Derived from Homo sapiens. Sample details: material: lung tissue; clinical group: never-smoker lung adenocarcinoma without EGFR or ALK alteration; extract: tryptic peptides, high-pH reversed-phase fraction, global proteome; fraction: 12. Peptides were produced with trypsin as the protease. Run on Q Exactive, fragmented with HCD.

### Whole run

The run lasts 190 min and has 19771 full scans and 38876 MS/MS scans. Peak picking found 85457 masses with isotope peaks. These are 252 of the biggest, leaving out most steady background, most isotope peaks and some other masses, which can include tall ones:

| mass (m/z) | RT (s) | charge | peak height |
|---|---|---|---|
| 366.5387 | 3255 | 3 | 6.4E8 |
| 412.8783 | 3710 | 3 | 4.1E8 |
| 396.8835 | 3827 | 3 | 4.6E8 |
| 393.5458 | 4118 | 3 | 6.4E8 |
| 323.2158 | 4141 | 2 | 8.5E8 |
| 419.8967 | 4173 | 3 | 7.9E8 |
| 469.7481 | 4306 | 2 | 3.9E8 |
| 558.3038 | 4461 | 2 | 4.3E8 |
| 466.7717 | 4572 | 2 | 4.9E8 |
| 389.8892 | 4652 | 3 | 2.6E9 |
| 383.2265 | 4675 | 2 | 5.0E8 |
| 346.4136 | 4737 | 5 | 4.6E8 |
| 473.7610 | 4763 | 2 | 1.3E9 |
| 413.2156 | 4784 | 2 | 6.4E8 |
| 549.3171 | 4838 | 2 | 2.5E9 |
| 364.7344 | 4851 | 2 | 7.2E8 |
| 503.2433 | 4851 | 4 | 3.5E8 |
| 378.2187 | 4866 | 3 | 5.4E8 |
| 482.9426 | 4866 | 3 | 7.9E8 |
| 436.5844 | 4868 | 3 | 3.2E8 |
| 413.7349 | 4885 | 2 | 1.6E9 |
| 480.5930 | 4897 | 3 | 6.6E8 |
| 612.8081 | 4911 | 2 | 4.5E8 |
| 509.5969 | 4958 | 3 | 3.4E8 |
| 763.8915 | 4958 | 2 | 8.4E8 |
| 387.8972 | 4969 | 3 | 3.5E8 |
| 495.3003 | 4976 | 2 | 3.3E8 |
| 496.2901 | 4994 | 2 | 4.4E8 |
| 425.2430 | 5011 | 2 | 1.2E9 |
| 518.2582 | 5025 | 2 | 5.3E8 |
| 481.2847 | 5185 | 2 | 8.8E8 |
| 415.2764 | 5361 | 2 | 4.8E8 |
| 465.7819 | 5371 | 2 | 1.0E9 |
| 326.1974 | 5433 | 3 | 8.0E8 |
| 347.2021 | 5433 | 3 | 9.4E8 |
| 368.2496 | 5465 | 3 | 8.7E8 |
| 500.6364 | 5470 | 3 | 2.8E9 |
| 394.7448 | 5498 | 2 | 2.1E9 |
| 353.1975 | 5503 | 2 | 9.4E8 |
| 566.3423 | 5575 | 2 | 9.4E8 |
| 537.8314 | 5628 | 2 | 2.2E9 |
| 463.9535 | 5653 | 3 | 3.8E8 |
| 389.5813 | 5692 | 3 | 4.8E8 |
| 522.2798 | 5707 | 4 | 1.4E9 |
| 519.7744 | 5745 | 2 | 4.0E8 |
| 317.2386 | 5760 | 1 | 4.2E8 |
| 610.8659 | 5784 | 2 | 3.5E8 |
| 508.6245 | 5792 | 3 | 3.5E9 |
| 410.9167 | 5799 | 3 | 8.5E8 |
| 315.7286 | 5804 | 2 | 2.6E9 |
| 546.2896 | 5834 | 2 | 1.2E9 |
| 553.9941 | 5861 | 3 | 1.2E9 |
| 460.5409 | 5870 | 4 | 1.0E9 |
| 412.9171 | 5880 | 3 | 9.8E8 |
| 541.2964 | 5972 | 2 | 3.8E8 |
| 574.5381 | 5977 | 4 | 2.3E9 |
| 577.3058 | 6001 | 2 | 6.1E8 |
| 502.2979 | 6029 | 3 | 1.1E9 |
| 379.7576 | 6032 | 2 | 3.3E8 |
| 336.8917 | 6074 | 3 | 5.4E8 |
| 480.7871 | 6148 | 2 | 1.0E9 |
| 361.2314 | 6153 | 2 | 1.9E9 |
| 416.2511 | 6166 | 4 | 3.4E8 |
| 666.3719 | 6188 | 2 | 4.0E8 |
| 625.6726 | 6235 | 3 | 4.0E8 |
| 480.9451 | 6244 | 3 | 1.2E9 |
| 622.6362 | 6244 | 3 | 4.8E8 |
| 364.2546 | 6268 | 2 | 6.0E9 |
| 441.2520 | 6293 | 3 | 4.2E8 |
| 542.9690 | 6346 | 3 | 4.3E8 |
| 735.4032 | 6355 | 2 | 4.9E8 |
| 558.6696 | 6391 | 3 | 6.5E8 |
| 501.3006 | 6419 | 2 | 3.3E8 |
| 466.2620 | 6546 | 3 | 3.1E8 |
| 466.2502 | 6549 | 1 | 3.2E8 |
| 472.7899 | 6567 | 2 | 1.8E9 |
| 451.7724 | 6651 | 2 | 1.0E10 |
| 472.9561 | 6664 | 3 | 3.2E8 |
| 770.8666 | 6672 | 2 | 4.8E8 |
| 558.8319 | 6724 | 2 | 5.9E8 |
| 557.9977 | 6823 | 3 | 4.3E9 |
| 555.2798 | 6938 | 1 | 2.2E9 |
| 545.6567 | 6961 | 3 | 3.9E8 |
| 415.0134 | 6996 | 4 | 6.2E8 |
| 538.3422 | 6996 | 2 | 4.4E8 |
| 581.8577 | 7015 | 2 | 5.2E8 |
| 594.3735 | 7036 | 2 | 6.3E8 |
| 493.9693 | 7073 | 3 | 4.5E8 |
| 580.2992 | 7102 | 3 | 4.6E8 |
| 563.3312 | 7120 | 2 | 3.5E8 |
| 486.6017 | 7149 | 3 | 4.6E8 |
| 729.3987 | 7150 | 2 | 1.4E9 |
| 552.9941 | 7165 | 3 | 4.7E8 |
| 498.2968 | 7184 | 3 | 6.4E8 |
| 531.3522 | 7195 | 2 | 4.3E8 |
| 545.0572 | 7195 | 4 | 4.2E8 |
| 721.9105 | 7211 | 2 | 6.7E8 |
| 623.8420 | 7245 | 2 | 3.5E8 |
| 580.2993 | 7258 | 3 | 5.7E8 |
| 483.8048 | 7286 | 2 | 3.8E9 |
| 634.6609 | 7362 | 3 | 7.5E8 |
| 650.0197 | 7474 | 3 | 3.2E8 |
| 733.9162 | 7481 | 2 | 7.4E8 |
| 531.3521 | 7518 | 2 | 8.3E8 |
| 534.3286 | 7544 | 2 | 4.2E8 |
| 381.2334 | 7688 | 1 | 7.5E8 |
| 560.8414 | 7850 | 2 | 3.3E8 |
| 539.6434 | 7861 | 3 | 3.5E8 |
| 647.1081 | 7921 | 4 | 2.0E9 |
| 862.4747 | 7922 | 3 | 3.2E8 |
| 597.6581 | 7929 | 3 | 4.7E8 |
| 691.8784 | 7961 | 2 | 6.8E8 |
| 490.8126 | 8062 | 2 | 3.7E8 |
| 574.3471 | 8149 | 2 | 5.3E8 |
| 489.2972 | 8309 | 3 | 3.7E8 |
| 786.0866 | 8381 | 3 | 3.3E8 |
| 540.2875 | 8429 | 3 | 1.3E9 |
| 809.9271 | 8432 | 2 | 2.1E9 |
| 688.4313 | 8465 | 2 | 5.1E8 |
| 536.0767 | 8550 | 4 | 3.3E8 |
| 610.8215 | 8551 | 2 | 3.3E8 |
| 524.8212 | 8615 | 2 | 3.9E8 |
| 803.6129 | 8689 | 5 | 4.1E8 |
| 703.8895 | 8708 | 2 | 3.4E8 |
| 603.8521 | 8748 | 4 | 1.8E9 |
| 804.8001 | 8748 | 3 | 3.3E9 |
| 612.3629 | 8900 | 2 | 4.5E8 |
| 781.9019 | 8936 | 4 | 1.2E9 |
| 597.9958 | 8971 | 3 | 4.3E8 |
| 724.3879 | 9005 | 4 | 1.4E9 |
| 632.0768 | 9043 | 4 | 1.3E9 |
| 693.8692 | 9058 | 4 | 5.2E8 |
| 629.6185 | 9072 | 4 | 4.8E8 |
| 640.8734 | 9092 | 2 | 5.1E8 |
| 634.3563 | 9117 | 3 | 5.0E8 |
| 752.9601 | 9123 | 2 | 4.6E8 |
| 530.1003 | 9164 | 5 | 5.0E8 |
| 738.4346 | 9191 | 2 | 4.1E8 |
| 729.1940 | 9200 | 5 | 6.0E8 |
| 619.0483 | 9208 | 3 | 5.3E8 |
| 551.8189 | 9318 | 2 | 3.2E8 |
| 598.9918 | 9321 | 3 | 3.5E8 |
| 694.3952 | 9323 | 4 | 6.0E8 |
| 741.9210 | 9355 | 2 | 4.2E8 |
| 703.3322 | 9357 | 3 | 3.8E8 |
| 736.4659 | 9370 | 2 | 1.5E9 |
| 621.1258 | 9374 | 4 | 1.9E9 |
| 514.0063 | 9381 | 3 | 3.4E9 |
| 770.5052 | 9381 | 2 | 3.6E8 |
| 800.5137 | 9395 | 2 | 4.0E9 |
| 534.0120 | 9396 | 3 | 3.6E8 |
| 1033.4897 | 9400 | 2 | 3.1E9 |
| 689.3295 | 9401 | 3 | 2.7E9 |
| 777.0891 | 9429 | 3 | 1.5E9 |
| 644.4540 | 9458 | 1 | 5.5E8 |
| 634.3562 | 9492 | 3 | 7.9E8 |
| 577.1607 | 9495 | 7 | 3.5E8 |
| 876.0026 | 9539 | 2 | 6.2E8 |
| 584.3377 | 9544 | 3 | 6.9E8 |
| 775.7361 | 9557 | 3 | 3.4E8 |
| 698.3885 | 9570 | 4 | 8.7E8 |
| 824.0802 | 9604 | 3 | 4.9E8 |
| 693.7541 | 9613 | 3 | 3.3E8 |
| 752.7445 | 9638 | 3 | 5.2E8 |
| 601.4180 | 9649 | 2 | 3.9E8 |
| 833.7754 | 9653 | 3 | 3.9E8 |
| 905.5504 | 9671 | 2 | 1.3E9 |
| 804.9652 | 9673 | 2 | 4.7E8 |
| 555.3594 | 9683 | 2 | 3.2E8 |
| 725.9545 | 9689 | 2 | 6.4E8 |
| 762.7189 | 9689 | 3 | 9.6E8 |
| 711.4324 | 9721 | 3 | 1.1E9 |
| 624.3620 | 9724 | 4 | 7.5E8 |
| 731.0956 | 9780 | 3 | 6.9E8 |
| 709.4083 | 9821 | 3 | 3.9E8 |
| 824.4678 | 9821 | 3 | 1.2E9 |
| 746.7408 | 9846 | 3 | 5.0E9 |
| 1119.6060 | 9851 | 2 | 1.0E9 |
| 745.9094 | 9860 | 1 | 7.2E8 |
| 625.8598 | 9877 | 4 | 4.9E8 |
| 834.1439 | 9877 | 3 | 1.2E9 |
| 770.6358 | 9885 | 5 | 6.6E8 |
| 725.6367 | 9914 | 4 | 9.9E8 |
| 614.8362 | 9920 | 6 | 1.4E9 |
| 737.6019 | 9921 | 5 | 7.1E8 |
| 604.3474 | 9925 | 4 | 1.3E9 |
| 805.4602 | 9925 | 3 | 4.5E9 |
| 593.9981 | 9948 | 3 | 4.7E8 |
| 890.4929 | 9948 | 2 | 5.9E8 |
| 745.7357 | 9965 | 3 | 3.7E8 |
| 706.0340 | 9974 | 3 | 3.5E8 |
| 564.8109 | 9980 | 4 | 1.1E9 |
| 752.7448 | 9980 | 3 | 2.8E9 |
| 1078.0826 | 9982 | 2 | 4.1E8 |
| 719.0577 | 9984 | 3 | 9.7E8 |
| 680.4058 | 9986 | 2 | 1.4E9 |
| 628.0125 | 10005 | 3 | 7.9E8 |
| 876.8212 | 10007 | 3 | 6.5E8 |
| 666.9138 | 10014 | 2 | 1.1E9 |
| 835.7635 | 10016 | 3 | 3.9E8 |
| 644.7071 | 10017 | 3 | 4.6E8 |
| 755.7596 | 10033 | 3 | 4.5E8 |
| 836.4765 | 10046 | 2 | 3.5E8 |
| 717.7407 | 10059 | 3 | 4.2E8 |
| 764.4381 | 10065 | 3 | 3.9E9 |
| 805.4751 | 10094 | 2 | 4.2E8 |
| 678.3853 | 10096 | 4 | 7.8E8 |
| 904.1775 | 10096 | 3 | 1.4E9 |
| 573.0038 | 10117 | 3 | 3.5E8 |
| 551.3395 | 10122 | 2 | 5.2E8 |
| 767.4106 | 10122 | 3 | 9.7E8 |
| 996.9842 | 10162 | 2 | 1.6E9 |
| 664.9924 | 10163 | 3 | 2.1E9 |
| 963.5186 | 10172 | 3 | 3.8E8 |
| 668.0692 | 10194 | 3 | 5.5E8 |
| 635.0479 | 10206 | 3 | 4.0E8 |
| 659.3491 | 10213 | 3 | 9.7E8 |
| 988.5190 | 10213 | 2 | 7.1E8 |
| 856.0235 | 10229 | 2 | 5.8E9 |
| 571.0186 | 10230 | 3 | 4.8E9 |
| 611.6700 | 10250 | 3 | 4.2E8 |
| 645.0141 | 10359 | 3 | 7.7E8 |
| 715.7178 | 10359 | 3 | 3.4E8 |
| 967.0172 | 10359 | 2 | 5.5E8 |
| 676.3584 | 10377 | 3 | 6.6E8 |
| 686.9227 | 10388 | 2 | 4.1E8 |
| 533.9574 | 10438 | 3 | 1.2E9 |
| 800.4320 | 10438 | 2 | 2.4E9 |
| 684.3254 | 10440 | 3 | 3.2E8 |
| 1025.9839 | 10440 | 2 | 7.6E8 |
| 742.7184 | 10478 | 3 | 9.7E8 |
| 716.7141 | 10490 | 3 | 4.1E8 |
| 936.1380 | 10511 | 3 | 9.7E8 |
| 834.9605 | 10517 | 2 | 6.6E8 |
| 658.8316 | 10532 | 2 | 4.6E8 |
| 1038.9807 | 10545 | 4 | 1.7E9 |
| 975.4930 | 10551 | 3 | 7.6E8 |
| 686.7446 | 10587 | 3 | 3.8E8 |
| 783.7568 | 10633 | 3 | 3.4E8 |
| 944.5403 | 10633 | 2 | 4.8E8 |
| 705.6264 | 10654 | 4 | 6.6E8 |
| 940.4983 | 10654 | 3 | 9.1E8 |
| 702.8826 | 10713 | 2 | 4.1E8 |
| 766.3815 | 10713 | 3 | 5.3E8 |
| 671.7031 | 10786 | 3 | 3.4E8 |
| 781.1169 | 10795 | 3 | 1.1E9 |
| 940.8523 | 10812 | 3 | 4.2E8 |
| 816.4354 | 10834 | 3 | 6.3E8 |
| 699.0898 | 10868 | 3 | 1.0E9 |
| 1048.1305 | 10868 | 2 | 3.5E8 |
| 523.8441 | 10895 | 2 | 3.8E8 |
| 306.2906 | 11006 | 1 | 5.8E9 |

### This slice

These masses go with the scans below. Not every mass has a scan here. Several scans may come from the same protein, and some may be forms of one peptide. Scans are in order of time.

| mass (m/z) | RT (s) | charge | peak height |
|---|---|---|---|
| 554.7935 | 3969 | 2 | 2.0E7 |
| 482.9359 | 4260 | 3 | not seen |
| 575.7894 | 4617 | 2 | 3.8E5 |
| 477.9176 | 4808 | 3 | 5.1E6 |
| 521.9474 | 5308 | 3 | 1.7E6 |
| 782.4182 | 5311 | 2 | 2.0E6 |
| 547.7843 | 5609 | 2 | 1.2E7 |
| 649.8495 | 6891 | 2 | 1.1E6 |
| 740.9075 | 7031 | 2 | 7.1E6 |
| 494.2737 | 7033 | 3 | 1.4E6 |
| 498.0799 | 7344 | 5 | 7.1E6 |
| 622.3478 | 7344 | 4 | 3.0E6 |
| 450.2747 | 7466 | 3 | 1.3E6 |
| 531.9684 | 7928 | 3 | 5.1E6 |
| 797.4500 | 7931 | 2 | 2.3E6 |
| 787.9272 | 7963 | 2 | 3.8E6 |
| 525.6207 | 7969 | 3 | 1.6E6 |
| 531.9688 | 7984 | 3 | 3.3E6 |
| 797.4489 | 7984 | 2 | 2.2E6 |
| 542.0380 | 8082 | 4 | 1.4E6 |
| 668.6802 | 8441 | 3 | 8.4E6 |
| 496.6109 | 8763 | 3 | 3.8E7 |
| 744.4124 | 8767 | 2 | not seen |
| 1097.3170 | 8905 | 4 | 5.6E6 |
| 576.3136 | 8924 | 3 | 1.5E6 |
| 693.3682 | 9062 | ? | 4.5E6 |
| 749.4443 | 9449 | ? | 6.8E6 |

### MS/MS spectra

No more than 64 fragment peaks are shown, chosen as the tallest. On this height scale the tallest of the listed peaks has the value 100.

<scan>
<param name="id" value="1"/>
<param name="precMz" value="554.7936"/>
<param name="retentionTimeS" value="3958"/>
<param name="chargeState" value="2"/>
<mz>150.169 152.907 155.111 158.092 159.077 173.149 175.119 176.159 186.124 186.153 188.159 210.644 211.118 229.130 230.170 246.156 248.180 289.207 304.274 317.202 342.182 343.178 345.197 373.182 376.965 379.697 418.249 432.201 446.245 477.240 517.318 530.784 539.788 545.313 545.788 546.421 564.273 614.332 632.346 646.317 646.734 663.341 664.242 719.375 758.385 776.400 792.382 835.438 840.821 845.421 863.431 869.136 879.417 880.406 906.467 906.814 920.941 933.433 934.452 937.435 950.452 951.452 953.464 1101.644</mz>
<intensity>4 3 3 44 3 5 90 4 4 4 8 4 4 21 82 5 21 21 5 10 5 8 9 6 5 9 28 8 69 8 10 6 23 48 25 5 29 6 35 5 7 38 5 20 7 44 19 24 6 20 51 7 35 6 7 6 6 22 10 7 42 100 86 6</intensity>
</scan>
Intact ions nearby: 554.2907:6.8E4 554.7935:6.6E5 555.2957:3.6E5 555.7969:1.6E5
Rank 1: (+229.16)-SEVSSGSAR (confidence 0.99)
Source protein: Adenylate kinase isoenzyme 1 (AK1, P00568)
Interpreted peaks:
  175.119 y1
  246.156 y2
  477.240 y5
  564.273 y6
  663.341 y7
  792.382 y8
  317.202 b1
  446.245 b2
  545.313 b3
  632.346 b4
  719.375 b5
  776.400 b6
  863.431 b7
  158.092 y1-17
  229.130 y2-17
  373.182 y4-17
  646.317 y7-17
  614.332 b4-18
  758.385 b6-18
  845.421 b7-18
  289.207 a1
  418.249 a2
  517.318 a3
  835.438 a7
  545.788 prec-18^2+
  159.077 int. SA
  230.170 whole tag

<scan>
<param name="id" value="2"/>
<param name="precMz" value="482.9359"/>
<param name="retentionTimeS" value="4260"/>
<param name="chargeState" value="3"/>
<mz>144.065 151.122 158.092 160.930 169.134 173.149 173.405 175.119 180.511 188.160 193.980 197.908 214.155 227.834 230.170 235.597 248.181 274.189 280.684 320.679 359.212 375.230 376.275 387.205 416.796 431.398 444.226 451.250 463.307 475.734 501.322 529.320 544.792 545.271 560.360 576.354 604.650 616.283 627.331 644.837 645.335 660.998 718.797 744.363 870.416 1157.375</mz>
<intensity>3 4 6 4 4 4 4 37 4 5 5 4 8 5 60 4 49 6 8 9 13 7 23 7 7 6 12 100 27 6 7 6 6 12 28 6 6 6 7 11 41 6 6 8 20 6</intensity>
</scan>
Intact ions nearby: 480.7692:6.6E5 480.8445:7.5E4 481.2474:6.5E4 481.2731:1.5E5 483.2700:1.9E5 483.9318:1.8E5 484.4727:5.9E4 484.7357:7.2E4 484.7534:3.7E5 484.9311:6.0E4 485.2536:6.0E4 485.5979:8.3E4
Rank 1: (+229.16)-EERENPSK(+229.16) (confidence 0.98)
Source protein: CTD small phosphatase-like protein 2 (CTDSPL2, Q05D32)
Interpreted peaks:
  376.275 y1
  463.307 y2
  560.360 y3
  280.684 y3^2+
  544.792 y7^2+
  359.212 b1
  387.205 b4^2+
  444.226 b5^2+
  627.331 b3-17
  870.416 b5-17
  230.170 whole tag

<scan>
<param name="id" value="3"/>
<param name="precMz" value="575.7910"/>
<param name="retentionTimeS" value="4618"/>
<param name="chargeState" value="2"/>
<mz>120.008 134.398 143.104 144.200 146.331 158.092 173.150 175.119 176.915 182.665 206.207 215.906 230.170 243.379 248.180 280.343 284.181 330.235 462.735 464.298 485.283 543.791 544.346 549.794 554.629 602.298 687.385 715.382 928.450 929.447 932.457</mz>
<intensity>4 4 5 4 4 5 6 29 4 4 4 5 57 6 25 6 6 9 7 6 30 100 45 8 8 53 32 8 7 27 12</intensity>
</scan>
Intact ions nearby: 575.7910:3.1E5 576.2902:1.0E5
Rank 1: none found

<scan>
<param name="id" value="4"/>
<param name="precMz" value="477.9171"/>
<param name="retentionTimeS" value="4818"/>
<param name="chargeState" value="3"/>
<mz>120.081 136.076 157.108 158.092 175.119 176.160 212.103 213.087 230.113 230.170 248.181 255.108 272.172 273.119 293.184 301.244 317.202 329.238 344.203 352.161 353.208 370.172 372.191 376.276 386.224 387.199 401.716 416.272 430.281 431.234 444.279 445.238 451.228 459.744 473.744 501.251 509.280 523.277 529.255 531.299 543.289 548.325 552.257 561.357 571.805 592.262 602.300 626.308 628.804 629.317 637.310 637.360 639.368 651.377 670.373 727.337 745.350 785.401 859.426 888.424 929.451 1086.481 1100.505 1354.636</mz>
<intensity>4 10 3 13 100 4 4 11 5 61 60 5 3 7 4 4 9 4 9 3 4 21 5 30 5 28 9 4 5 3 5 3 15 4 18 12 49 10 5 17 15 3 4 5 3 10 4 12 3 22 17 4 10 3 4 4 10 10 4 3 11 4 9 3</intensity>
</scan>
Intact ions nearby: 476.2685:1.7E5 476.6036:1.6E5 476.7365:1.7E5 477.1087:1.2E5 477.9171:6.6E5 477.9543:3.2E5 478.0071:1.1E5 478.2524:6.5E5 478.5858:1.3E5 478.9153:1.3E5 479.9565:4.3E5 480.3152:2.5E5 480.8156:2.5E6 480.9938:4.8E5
Rank 1: (+229.16)-VSN(+0.98)RDSGVPDR (confidence 0.99)
Source protein: Immunoglobulin kappa variable 2-30 (IGKV2-30, P06310)
Interpreted peaks:
  175.119 y1
  387.199 y3
  543.289 y5
  745.350 y7
  451.228 y8^2+
  552.257 y10^2+
  329.238 b1
  416.272 b2
  531.299 b3
  344.203 b4^2+
  401.716 b5^2+
  445.238 b6^2+
  473.744 b7^2+
  523.277 b8^2+
  571.805 b9^2+
  629.317 b10^2+
  157.108 y1-18
  158.092 y1-17
  273.119 y2-17
  370.172 y3-17
  727.337 y7-18
  1086.481 y10-17
  670.373 b4-17
  785.401 b5-17
  929.451 b7-17
  301.244 a1
  213.087 int. PD
  230.170 whole tag

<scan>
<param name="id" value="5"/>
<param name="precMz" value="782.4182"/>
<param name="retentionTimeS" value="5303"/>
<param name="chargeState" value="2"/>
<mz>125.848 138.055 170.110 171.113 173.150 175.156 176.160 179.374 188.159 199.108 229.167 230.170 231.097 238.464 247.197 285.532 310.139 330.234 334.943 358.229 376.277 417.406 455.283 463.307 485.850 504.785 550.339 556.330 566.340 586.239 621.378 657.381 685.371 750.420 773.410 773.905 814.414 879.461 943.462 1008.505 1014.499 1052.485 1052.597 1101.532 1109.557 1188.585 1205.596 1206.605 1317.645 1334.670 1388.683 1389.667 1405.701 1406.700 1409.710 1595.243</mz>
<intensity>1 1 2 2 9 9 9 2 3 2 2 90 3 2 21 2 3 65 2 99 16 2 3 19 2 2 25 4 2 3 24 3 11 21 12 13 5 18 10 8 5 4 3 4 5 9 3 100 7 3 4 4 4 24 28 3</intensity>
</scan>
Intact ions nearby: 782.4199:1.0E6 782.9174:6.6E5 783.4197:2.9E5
Rank 1: (+229.16)-QPTEEEASSK(+229.16) (confidence 0.99)
Source protein: Splicing factor 3A subunit 1 (SF3A1, Q15459)
Interpreted peaks:
  376.277 y1
  463.307 y2
  550.339 y3
  621.378 y4
  750.420 y5
  879.461 y6
  1008.505 y7
  1109.557 y8
  1206.605 y9
  358.229 b1
  455.283 b2
  556.330 b3
  685.371 b4
  814.414 b5
  943.462 b6
  1014.499 b7
  1101.532 b8
  1188.585 y9-18
  330.234 a1
  657.381 a4
  773.410 prec-18^2+
  773.905 prec-17^2+
  171.113 int. PT-28
  199.108 int. PT
  231.097 int. TE
  586.239 int. PTEEE
  230.170 whole tag

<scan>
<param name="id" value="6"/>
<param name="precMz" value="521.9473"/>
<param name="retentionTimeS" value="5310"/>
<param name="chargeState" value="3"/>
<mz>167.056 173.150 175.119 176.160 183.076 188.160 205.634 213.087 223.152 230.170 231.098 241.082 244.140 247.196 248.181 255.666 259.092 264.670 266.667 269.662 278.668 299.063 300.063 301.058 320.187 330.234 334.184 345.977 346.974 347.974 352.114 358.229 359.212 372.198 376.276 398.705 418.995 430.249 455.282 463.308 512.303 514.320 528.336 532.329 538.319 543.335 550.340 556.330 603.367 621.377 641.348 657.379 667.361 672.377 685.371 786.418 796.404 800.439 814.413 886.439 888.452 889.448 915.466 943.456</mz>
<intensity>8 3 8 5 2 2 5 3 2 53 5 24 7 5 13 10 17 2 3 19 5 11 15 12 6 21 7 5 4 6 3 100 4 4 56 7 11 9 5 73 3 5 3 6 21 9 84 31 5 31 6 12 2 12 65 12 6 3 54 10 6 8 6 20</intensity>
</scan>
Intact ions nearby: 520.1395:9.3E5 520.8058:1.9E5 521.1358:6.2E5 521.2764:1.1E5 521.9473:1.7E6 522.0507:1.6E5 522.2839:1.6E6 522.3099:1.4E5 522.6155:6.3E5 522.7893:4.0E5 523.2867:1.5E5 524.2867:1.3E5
The same neutral mass as scan 5, at another charge and at about the same time. The peaks in common include scan 5's b3, b4, b5, b6, y1, y2, y3 and y4.
Rank 1: (+229.16)-QPTEEEASSK(+229.16) (confidence 0.99)
Source protein: Splicing factor 3A subunit 1 (SF3A1, Q15459)
Interpreted peaks:
  376.276 y1
  463.308 y2
  550.340 y3
  621.377 y4
  358.229 b1
  455.282 b2
  556.330 b3
  685.371 b4
  814.413 b5
  943.456 b6
  223.152 y2-18^2+
  532.329 y3-18
  266.667 y3-18^2+
  603.367 y4-18
  538.319 b3-18
  667.361 b4-18
  796.404 b5-18
  330.234 a1
  528.336 a3
  657.379 a4
  786.418 a5
  915.466 a6
  213.087 int. TE-18
  231.098 int. TE
  241.082 int. EE-18
  259.092 int. EE
  230.170 whole tag

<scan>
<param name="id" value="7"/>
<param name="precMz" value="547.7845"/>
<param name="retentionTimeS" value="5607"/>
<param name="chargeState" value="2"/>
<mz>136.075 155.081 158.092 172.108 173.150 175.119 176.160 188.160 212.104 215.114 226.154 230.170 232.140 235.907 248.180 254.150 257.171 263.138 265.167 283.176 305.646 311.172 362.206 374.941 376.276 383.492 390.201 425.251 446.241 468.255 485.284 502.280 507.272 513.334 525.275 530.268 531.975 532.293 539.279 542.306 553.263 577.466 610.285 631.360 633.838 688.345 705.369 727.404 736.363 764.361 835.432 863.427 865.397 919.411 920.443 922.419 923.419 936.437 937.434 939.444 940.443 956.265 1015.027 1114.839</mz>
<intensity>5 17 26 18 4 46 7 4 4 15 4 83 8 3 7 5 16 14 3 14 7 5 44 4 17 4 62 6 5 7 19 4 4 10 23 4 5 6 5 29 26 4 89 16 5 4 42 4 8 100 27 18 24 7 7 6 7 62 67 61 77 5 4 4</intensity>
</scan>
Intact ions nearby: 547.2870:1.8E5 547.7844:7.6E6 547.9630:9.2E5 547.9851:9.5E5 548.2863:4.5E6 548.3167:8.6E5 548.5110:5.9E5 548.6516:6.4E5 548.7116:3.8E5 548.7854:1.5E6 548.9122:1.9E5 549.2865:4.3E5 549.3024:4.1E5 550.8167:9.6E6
Rank 1: (+229.16)-C(+57.02)YGPGVGR (confidence 0.99)
Source protein: CD5 antigen-like (CD5L, O43866)
Interpreted peaks:
  175.119 y1
  232.140 y2
  485.284 y5
  542.306 y6
  705.369 y7
  390.201 b1
  553.263 b2
  610.285 b3
  764.361 b5
  863.427 b6
  920.443 b7
  158.092 y1-17
  215.114 y2-17
  468.255 y5-17
  688.345 y7-17
  362.206 a1
  736.363 a5
  835.432 a6
  155.081 int. GP
  212.104 int. GPG
  254.150 int. PGV
  311.172 int. GPGV
  136.075 imm Y
  230.170 whole tag

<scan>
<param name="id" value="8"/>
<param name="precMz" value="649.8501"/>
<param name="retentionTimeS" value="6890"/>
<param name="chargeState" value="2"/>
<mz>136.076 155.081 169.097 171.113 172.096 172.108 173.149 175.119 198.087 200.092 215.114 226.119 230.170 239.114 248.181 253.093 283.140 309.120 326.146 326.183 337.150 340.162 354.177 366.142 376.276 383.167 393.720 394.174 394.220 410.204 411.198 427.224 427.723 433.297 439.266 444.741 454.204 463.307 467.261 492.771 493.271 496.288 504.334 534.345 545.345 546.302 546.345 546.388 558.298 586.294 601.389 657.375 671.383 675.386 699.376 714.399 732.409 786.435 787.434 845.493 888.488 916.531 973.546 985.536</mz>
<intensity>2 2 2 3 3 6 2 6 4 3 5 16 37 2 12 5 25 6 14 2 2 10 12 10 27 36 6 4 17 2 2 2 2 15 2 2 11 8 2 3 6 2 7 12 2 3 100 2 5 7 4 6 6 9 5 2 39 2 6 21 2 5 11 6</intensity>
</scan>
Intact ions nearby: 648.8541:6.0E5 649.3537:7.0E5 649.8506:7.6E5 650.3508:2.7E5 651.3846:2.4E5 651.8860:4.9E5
Rank 1: unidentified

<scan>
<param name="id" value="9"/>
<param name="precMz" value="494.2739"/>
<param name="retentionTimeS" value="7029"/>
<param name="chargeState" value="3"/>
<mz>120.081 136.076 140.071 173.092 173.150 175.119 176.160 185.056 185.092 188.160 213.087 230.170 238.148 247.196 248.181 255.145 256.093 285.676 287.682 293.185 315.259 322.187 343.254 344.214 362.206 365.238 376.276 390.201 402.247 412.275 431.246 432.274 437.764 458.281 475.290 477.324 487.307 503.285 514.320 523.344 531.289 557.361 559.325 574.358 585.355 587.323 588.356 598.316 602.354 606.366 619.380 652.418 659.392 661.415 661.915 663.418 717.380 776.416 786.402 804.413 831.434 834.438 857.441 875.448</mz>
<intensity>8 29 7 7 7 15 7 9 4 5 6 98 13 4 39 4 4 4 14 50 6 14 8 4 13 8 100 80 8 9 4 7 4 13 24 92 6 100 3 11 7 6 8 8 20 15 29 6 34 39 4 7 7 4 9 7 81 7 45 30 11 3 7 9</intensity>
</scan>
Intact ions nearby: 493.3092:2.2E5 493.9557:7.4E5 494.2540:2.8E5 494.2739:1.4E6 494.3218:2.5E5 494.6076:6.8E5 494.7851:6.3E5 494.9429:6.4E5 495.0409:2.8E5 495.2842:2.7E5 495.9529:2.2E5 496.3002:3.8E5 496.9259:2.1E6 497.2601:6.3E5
Rank 1: (+229.16)-C(+57.02)LVDSAETK(+229.16) (confidence 0.99)
Source protein: LLGL scribble cell polarity complex component 2 (LLGL2, Q6P1M3)
Interpreted peaks:
  376.276 y1
  477.324 y2
  606.366 y3
  390.201 b1
  503.285 b2
  602.354 b3
  717.380 b4
  804.413 b5
  875.448 b6
  588.356 y3-18
  659.392 y4-18
  786.402 b5-18
  857.441 b6-18
  362.206 a1
  475.290 a2
  574.358 a3
  776.416 a5
  230.170 whole tag

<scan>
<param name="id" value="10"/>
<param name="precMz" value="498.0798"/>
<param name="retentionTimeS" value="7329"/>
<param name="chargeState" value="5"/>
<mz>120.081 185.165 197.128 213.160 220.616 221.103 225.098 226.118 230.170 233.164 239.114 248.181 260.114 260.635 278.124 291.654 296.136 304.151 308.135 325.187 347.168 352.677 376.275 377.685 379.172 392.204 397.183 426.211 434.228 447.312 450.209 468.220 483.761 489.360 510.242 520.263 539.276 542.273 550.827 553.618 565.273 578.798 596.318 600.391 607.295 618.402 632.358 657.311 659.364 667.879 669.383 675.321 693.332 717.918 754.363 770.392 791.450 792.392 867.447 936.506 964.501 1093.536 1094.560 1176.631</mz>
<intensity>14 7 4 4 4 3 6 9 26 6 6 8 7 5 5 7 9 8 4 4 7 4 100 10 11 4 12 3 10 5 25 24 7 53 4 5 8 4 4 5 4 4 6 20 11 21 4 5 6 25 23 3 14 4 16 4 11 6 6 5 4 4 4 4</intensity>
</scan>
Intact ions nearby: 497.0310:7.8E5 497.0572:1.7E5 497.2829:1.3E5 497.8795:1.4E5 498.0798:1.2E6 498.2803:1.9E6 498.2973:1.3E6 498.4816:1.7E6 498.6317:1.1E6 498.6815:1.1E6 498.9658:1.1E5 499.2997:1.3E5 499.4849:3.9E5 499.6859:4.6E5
Rank 1: ASHTAPQVLFSHREPPLELK(+229.16) (confidence 0.99)
Source protein: Actin-related protein 2/3 complex subunit 2 (ARPC2, O15144)
Interpreted peaks:
  376.275 y1
  489.360 y2
  618.402 y3
  717.918 y10^2+
  791.450 y11^2+
  296.136 b3
  397.183 b4
  468.220 b5
  565.273 b6
  693.332 b7
  347.168 b7^2+
  792.392 b8
  553.618 b15^3+
  600.391 y3-18
  278.124 b3-18
  379.172 b4-18
  450.209 b5-18
  675.321 b7-18
  185.165 int. VL-28
  213.160 int. VL
  221.103 int. HT-18
  225.098 int. SH
  226.118 int. PQ
  239.114 int. HT
  325.187 int. PQV
  510.242 int. SHRE
  520.263 int. HREP
  120.081 imm F
  230.170 whole tag

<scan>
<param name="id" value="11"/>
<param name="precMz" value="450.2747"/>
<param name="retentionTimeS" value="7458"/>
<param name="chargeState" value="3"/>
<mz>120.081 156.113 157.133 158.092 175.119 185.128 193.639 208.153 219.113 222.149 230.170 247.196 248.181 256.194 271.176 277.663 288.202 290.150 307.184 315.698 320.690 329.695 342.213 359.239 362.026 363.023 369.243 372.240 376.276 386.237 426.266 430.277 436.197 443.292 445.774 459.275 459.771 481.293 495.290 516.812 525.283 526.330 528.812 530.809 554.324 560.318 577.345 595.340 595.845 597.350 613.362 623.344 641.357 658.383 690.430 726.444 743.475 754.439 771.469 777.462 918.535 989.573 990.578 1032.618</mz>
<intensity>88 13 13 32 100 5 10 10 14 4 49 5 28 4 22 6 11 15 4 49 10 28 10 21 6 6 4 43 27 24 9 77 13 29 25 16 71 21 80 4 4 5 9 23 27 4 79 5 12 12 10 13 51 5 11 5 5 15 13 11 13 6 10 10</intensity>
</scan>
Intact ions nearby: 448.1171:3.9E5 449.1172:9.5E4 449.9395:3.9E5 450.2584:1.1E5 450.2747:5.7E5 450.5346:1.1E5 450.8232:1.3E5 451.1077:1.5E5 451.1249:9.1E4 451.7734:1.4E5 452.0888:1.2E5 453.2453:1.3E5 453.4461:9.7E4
Rank 1: (+229.16)-RGQSLFAALR via the M+1 peak (confidence 0.99)
Source protein: FERM domain-containing protein 8 (FRMD8, Q9BZ67)
Interpreted peaks:
  175.119 y1
  288.202 y2
  359.239 y3
  430.277 y4
  577.345 y5
  690.430 y6
  777.462 y7
  193.639 b1^2+
  443.292 b2
  222.149 b2^2+
  658.383 b4
  329.695 b4^2+
  771.469 b5
  386.237 b5^2+
  918.535 b6
  459.771 b6^2+
  989.573 b7
  495.290 b7^2+
  530.809 b8^2+
  158.092 y1-17
  271.176 y2-17
  342.213 y3-17
  560.318 y5-17
  426.266 b2-17
  554.324 b3-17
  277.663 b3-17^2+
  641.357 b4-17
  320.690 b4-18^2+
  754.439 b5-17
  743.475 a5
  157.133 int. AL-28
  185.128 int. AL
  219.113 int. FA
  290.150 int. FAA
  120.081 imm F
  230.170 whole tag
  990.578 b7 M+1

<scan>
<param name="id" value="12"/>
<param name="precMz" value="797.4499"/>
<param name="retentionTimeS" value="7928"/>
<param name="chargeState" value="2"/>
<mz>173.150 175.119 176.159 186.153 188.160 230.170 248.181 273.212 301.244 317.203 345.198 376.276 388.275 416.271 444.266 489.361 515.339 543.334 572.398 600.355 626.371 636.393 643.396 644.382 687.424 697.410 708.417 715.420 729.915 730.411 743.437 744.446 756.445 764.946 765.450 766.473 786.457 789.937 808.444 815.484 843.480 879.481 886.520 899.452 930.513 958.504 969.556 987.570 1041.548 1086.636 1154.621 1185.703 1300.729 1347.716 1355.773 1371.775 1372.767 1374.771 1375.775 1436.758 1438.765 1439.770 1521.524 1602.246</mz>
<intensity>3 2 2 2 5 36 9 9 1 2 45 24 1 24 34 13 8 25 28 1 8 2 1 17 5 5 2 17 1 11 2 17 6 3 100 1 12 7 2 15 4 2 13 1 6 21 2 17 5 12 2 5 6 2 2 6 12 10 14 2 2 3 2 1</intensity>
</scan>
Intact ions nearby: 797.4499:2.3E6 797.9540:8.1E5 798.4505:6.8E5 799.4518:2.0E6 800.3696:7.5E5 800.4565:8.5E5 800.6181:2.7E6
Rank 1: (+229.16)-DVVTAAGDM(+15.99)LK(+229.16) (confidence 0.99)
Source protein: Prosaposin (PSAP, P07602)
Interpreted peaks:
  376.276 y1
  489.361 y2
  636.393 y3
  808.444 y5
  879.481 y6
  345.198 b1
  444.266 b2
  543.334 b3
  644.382 b4
  715.420 b5
  786.457 b6
  843.480 b7
  958.504 b8
  572.398 y3-64
  744.446 y5-64
  886.520 y7-64
  987.570 y8-64
  1086.636 y9-64
  1185.703 y10-64
  626.371 b4-18
  697.410 b5-18
  1041.548 b9-64
  1154.621 b10-64
  317.203 a1
  416.271 a2
  515.339 a3
  687.424 a5
  815.484 a7
  930.513 a8
  765.450 prec-64^2+
  230.170 whole tag

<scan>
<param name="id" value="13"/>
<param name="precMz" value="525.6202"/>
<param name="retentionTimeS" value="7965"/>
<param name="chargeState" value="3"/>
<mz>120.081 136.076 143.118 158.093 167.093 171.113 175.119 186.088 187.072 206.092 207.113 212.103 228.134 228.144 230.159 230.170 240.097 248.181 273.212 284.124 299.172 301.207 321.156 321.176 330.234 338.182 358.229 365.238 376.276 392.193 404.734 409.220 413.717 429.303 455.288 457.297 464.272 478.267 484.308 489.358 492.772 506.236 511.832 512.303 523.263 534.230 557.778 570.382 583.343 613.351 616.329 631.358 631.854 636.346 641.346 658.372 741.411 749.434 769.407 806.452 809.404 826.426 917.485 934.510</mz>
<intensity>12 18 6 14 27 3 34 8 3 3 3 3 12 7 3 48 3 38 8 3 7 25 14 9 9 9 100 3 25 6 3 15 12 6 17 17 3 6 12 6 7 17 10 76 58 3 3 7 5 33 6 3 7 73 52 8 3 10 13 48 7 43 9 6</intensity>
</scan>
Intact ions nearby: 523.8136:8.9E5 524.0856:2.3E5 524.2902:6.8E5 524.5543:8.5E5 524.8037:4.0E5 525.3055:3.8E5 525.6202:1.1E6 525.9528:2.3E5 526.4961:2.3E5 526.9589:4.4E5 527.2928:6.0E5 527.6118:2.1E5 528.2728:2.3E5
Rank 1: (+229.16)-AGPGEQGLLNAYR (confidence 0.99)
Source protein: FERM domain-containing protein 8 (FRMD8, Q9BZ67)
Interpreted peaks:
  175.119 y1
  338.182 y2
  409.220 y3
  523.263 y4
  636.346 y5
  749.434 y6
  806.452 y7
  934.510 y8
  301.207 b1
  358.229 b2
  512.303 b4
  641.346 b5
  769.407 b6
  826.426 b7
  158.093 y1-17
  321.156 y2-17
  392.193 y3-17
  506.236 y4-17
  917.485 y8-17
  809.404 b7-17
  273.212 a1
  330.234 a2
  484.308 a4
  613.351 a5
  741.411 a6
  143.118 int. GL-28
  171.113 int. GL
  186.088 int. QG
  187.072 int. GE
  212.103 int. GPG
  228.134 int. LN
  284.124 int. PGE
  299.172 int. QGL
  136.076 imm Y
  230.170 whole tag

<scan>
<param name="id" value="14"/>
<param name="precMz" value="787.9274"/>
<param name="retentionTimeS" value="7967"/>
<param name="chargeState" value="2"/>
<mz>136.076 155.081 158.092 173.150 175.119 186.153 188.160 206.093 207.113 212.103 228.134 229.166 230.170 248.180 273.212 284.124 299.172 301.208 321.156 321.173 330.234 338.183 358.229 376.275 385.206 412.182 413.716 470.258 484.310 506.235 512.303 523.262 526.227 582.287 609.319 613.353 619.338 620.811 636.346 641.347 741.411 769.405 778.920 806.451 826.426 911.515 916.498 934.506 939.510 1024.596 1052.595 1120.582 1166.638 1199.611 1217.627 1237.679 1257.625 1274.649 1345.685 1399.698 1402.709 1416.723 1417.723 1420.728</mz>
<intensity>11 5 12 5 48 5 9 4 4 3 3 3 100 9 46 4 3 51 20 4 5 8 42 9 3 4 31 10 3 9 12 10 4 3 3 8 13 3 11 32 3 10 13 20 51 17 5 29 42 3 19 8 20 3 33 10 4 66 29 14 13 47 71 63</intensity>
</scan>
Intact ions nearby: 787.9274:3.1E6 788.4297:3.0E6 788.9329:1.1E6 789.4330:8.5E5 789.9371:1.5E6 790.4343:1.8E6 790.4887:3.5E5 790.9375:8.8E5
Same neutral mass as scan 13, in a different charge state and at about the same time. Recurring here: that scan's b6, b7, y1, y2, y4, y5, y7 and y8.
Rank 1: (+229.16)-AGPGEQGLLNAYR (confidence 0.99)
Source protein: FERM domain-containing protein 8 (FRMD8, Q9BZ67)
Interpreted peaks:
  175.119 y1
  338.183 y2
  523.262 y4
  636.346 y5
  806.451 y7
  934.506 y8
  1120.582 y10
  1217.627 y11
  609.319 y11^2+
  1274.649 y12
  301.208 b1
  358.229 b2
  512.303 b4
  641.347 b5
  769.405 b6
  826.426 b7
  939.510 b8
  1052.595 b9
  1166.638 b10
  1237.679 b11
  158.092 y1-17
  321.156 y2-17
  506.235 y4-17
  1199.611 y11-18
  1257.625 y12-17
  273.212 a1
  330.234 a2
  484.310 a4
  613.353 a5
  741.411 a6
  911.515 a8
  1024.596 a9
  778.920 prec-18^2+
  155.081 int. GP
  212.103 int. GPG
  228.134 int. LN
  284.124 int. PGE
  299.172 int. QGL
  412.182 int. PGEQ
  582.287 int. PGEQGL
  136.076 imm Y
  230.170 whole tag

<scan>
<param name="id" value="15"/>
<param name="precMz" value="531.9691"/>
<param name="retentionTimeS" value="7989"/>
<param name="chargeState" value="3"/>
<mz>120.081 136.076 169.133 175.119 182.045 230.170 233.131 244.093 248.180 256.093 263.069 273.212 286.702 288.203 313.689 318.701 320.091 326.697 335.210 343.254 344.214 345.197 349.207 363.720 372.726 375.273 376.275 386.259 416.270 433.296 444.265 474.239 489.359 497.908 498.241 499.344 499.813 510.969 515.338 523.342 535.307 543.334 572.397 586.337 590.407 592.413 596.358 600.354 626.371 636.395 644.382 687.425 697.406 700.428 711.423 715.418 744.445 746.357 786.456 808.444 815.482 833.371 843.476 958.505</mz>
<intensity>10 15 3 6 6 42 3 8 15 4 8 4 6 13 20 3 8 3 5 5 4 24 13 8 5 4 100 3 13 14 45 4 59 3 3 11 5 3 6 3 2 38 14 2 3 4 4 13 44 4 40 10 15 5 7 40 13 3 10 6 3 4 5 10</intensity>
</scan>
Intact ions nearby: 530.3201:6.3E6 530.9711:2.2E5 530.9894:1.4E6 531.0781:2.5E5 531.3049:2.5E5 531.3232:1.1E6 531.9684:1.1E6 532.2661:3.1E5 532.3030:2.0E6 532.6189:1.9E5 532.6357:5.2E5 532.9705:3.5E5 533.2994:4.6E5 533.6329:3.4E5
Same neutral mass as scan 12, in a different charge state. Recurring here: scan 12's b5, b6, b7, b8, y1, y2, y3 and y5.
Rank 1: (+229.16)-DVVTAAGDM(+15.99)LK(+229.16) (confidence 0.99)
Source protein: Prosaposin (PSAP, P07602)
Interpreted peaks:
  376.275 y1
  489.359 y2
  636.395 y3
  318.701 y3^2+
  808.444 y5
  345.197 b1
  444.265 b2
  543.334 b3
  644.382 b4
  715.418 b5
  786.456 b6
  843.476 b7
  958.505 b8
  572.397 y3-64
  286.702 y3-64^2+
  744.445 y5-64
  626.371 b4-18
  697.406 b5-18
  416.270 a2
  515.338 a3
  687.425 a5
  815.482 a7
  244.093 int. AGD
  263.069 int. DM(+15.99)
  320.091 int. GDM(+15.99)
  230.170 whole tag

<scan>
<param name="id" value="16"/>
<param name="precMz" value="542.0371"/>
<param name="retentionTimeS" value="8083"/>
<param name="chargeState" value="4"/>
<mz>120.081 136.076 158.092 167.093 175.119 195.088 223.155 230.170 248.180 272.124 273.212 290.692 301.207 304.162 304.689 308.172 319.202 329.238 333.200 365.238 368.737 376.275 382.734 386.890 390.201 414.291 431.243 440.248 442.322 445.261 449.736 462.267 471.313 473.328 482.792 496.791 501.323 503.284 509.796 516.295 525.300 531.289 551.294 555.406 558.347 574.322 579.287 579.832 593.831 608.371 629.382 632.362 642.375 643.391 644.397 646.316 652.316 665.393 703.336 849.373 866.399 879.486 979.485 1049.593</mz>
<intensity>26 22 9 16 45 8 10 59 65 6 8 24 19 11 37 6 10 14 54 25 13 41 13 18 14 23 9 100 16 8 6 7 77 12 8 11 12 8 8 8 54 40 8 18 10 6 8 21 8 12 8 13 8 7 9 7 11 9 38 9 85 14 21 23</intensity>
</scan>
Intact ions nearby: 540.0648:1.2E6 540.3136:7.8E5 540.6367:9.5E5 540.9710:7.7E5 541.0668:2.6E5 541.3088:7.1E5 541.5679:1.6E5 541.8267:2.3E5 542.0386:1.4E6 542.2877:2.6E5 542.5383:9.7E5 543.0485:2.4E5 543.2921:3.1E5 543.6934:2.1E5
Rank 1: (+229.16)-ALGHGVDLGHIYGDNLER (confidence 0.99)
Source protein: Prostaglandin G/H synthase 1 (PTGS1, P23219)
Interpreted peaks:
  175.119 y1
  304.162 y2
  531.289 y4
  646.316 y5
  703.336 y6
  866.399 y7
  979.485 y8
  301.207 b1
  414.291 b2
  471.313 b3
  608.371 b4
  304.689 b4^2+
  665.393 b5
  333.200 b5^2+
  382.734 b6^2+
  879.486 b7
  440.248 b7^2+
  496.791 b8^2+
  1049.593 b9
  525.300 b9^2+
  593.831 b10^2+
  158.092 y1-17
  849.373 y7-17
  431.243 b7-18^2+
  516.295 b9-18^2+
  273.212 a1
  167.093 int. GH-28
  195.088 int. GH
  272.124 int. GVD
  308.172 int. LGH
  136.076 imm Y
  230.170 whole tag

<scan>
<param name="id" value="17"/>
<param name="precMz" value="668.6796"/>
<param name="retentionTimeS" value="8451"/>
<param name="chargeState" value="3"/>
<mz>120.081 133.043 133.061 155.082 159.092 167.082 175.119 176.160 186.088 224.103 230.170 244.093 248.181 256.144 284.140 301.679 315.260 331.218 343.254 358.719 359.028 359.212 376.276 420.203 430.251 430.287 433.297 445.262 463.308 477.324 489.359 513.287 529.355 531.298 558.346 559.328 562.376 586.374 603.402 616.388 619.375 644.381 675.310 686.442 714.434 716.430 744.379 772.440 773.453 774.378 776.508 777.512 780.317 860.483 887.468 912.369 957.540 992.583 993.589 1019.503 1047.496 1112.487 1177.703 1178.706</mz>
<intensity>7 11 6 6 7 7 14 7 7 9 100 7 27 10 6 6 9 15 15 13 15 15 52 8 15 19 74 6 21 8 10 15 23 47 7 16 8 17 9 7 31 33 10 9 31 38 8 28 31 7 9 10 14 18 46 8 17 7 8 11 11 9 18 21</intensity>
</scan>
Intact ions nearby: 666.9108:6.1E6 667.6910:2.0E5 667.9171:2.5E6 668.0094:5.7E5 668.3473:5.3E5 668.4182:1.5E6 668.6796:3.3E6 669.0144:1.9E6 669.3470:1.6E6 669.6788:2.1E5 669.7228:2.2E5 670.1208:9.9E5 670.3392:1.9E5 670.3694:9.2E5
Rank 1: (+229.16)-EATLQDC(+57.02)PSGPWGK(+229.16) (confidence 0.99)
Source protein: CD5 antigen-like (CD5L, O43866)
Interpreted peaks:
  376.276 y1
  433.297 y2
  619.375 y3
  716.430 y4
  358.719 y4^2+
  773.453 y5
  860.483 y6
  957.540 y7
  359.212 b1
  430.251 b2
  531.298 b3
  644.381 b4
  772.440 b5
  887.468 b6
  1047.496 b7
  301.679 y3-17^2+
  513.287 b3-18
  331.218 a1
  616.388 a4
  1019.503 a7
  155.082 int. GP
  244.093 int. QD
  256.144 int. PW-28
  284.140 int. PW
  133.043 imm C(cam)
  159.092 imm W
  230.170 whole tag
Probably mixed in: (+229.16)-LTDTLVSK(+229.16) [z=2] - y2 463.308, b3 559.328, y3 562.376, y5 776.508, y7 992.583

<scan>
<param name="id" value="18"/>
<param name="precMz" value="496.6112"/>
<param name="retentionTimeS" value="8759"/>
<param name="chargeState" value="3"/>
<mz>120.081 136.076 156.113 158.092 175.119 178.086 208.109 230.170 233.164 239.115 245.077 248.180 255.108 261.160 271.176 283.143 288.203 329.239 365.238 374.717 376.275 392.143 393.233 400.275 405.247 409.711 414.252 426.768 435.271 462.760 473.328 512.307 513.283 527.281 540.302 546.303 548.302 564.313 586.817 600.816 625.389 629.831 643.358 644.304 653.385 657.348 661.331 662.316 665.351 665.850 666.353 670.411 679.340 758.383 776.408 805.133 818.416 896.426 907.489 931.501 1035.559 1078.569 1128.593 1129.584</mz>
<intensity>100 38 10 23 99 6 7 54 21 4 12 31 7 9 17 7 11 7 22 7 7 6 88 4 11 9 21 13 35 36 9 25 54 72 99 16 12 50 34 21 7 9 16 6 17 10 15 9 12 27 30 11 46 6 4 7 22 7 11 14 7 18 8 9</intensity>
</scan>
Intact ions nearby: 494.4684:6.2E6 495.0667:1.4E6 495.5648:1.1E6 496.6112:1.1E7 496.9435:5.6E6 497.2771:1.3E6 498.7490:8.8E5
Rank 1: (+229.16)-YFIRDEFLR (confidence 0.99)
Source protein: Guanine nucleotide-binding protein G(s) subunit alpha isoforms short (GNAS, P63092)
Interpreted peaks:
  175.119 y1
  288.203 y2
  435.271 y3
  564.313 y4
  679.340 y5
  548.302 y8^2+
  393.233 b1
  540.302 b2
  653.385 b3
  405.247 b4^2+
  462.760 b5^2+
  527.281 b6^2+
  600.816 b7^2+
  158.092 y1-17
  271.176 y2-17
  546.303 y4-18
  661.331 y5-18
  662.316 y5-17
  818.416 y6-17
  409.711 y6-17^2+
  931.501 y7-17
  1078.569 y8-17
  907.489 b5-17
  365.238 a1
  512.307 a2
  625.389 a3
  233.164 int. FI-28
  245.077 int. DE
  261.160 int. FI
  392.143 int. DEF
  120.081 imm F
  136.076 imm Y
  230.170 whole tag

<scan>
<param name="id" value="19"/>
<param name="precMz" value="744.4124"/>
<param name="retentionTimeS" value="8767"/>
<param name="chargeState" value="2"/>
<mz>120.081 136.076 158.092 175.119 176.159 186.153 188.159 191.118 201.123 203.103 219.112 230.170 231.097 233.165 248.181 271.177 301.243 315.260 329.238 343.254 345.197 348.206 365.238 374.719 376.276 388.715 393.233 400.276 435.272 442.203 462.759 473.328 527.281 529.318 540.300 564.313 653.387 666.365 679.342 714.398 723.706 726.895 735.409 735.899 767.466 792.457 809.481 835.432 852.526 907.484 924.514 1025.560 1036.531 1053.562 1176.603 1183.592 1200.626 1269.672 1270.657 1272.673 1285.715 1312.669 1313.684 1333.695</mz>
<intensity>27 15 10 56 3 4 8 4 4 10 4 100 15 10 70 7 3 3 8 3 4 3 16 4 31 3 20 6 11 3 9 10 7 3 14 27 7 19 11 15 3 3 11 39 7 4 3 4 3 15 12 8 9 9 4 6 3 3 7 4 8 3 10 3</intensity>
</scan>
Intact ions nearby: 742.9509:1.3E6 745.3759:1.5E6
Same neutral mass as scan 18, in a different charge state and at about the same time. Recurring here: that scan's b2, b3, b5^2+, b6^2+, y1, y3, y4 and y5.
Rank 1: (+229.16)-YFIRDEFLR (confidence 0.99)
Source protein: Guanine nucleotide-binding protein G(s) subunit alpha isoforms short (GNAS, P63092)
Interpreted peaks:
  175.119 y1
  435.272 y3
  564.313 y4
  679.342 y5
  835.432 y6
  393.233 b1
  540.300 b2
  653.387 b3
  809.481 b4
  924.514 b5
  462.759 b5^2+
  1053.562 b6
  527.281 b6^2+
  1200.626 b7
  158.092 y1-17
  271.177 y2-17
  792.457 b4-17
  907.484 b5-17
  1036.531 b6-17
  1183.592 b7-17
  365.238 a1
  1025.560 a6
  735.409 prec-18^2+
  735.899 prec-17^2+
  120.081 imm F
  136.076 imm Y
  230.170 whole tag

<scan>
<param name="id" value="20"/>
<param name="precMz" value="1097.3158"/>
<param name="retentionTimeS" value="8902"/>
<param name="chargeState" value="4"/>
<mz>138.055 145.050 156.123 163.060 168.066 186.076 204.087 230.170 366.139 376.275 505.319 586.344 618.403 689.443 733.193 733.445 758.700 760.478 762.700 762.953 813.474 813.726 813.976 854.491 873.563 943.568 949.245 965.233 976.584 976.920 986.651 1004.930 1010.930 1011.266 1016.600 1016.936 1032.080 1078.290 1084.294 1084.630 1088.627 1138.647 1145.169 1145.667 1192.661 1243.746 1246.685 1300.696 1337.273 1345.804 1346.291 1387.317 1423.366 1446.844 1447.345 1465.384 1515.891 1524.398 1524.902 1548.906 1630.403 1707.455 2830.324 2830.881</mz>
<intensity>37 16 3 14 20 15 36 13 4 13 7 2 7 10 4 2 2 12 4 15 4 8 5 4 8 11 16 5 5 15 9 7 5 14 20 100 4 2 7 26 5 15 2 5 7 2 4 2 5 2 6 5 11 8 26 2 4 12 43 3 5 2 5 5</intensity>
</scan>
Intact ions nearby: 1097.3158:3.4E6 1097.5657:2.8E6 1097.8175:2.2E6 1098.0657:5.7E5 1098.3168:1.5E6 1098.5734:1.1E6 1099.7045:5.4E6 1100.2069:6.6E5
Rank 1: (+229.16)-NLEK(+229.16)N(+1540.53)STK(+229.16)QEILAALEK(+229.16) (confidence 0.90)
Source protein: Prosaposin (PSAP, P07602)
Interpreted peaks:
  376.275 y1
  505.319 y2
  618.403 y3
  689.443 y4
  760.478 y5
  873.563 y6
  986.651 y7
  1243.746 y9
  586.344 b3
  138.055 ox HexNAc fragment
  168.066 ox HexNAc-2H2O
  186.076 ox HexNAc-H2O
  204.087 ox HexNAc
  366.139 ox HexHexNAc
  762.953 Y1^4+
  813.726 Y2^4+
  949.245 Y0^3+
  1016.936 Y1^3+
  1084.630 Y2^3+
  1138.647 Y3^3+
  1192.661 Y4^3+
  1246.685 Y5^3+
  1423.366 Y0^2+
  1524.902 Y1^2+
  230.170 whole tag
  813.976 Y2^4+ M+1

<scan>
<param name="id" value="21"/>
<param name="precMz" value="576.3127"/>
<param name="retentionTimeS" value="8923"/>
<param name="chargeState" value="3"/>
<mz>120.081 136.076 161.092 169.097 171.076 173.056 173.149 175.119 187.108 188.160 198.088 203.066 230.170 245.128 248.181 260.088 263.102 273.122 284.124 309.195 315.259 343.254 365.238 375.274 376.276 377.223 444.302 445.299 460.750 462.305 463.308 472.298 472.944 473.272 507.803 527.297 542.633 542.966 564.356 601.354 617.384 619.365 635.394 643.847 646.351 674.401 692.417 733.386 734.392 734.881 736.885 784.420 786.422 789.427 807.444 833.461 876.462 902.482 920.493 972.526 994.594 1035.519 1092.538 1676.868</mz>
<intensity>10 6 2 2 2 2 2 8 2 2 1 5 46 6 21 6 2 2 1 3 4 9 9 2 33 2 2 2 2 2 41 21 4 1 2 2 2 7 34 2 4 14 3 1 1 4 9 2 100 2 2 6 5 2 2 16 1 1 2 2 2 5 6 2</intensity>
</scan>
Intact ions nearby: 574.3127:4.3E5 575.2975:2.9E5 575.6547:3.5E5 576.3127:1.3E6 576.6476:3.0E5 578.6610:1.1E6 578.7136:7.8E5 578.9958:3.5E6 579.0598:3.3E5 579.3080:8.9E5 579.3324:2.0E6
Rank 1: (+229.16)-LEFDVSDGATSK(+229.16) (confidence 0.99)
Source protein: Transforming acidic coiled-coil-containing protein 3 (TACC3, Q9Y6A5)
Interpreted peaks:
  376.276 y1
  463.308 y2
  564.356 y3
  635.394 y4
  692.417 y5
  807.444 y6
  343.254 b1
  472.298 b2
  619.365 b3
  734.392 b4
  833.461 b5
  920.493 b6
  1035.519 b7
  1092.538 b8
  445.299 y2-18
  617.384 y4-18
  309.195 y4-18^2+
  674.401 y5-18
  789.427 y6-18
  876.462 y7-18
  601.354 b3-18
  902.482 b6-18
  315.259 a1
  444.302 a2
  169.097 int. VS-18
  173.056 int. DG
  187.108 int. VS
  203.066 int. SD
  260.088 int. SDG
  263.102 int. FD
  120.081 imm F
  230.170 whole tag

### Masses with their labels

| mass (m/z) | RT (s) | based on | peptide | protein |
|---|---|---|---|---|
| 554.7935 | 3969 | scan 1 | (+229.16)-SEVSSGSAR | AK1 |
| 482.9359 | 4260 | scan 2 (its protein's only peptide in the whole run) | (+229.16)-EERENPSK(+229.16) | CTDSPL2 (rests on one peptide) |
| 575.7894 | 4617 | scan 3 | unknown | - |
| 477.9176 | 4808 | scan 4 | (+229.16)-VSN(+0.98)RDSGVPDR | IGKV2-30 |
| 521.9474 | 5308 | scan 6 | (+229.16)-QPTEEEASSK(+229.16) | SF3A1 |
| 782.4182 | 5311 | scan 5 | (+229.16)-QPTEEEASSK(+229.16) | SF3A1 |
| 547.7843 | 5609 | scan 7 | (+229.16)-C(+57.02)YGPGVGR | CD5L |
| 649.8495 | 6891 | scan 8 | unknown | - |
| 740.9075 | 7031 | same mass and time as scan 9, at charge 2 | (+229.16)-C(+57.02)LVDSAETK(+229.16) | LLGL2 |
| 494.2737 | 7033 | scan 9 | (+229.16)-C(+57.02)LVDSAETK(+229.16) | LLGL2 |
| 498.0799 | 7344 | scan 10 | ASHTAPQVLFSHREPPLELK(+229.16) | ARPC2 |
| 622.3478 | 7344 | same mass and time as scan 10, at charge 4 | ASHTAPQVLFSHREPPLELK(+229.16) | ARPC2 |
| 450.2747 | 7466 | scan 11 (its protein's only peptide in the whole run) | (+229.16)-RGQSLFAALR via the M+1 peak | FRMD8 (rests on one peptide) |
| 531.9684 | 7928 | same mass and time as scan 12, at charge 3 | (+229.16)-DVVTAAGDM(+15.99)LK(+229.16) | PSAP |
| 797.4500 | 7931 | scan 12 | (+229.16)-DVVTAAGDM(+15.99)LK(+229.16) | PSAP |
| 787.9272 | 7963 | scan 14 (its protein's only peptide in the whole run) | (+229.16)-AGPGEQGLLNAYR | FRMD8 (rests on one peptide) |
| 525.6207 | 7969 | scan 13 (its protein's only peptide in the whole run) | (+229.16)-AGPGEQGLLNAYR | FRMD8 (rests on one peptide) |
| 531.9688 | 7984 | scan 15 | (+229.16)-DVVTAAGDM(+15.99)LK(+229.16) | PSAP |
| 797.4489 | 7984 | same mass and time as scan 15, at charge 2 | (+229.16)-DVVTAAGDM(+15.99)LK(+229.16) | PSAP |
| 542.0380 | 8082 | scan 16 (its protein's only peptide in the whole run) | (+229.16)-ALGHGVDLGHIYGDNLER | PTGS1 (rests on one peptide) |
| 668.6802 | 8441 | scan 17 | (+229.16)-EATLQDC(+57.02)PSGPWGK(+229.16) | CD5L |
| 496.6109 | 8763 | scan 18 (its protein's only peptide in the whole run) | (+229.16)-YFIRDEFLR | GNAS (rests on one peptide) |
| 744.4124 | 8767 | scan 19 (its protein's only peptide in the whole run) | (+229.16)-YFIRDEFLR | GNAS (rests on one peptide) |
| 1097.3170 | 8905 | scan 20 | (+229.16)-NLEK(+229.16)N(+1540.53)STK(+229.16)QEILAALEK(+229.16) | PSAP |
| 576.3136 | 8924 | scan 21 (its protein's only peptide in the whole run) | (+229.16)-LEFDVSDGATSK(+229.16) | TACC3 (rests on one peptide) |
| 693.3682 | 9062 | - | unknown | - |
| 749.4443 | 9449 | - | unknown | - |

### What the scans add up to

- Scans 7 and 17: 2 peptides of CD5 antigen-like (CD5L, O43866). These scans cover residues 212-225 and 300-307 of its 347 residues.
- Scans 11, 13 and 14: 2 peptides of FERM domain-containing protein 8 (FRMD8, Q9BZ67). These scans cover residues 208-217 and 223-235 of its 464 residues.
- Scans 12, 15 and 20: 2 peptides of Prosaposin (PSAP, P07602). These scans cover residues 68-78 and 422-438 of its 524 residues.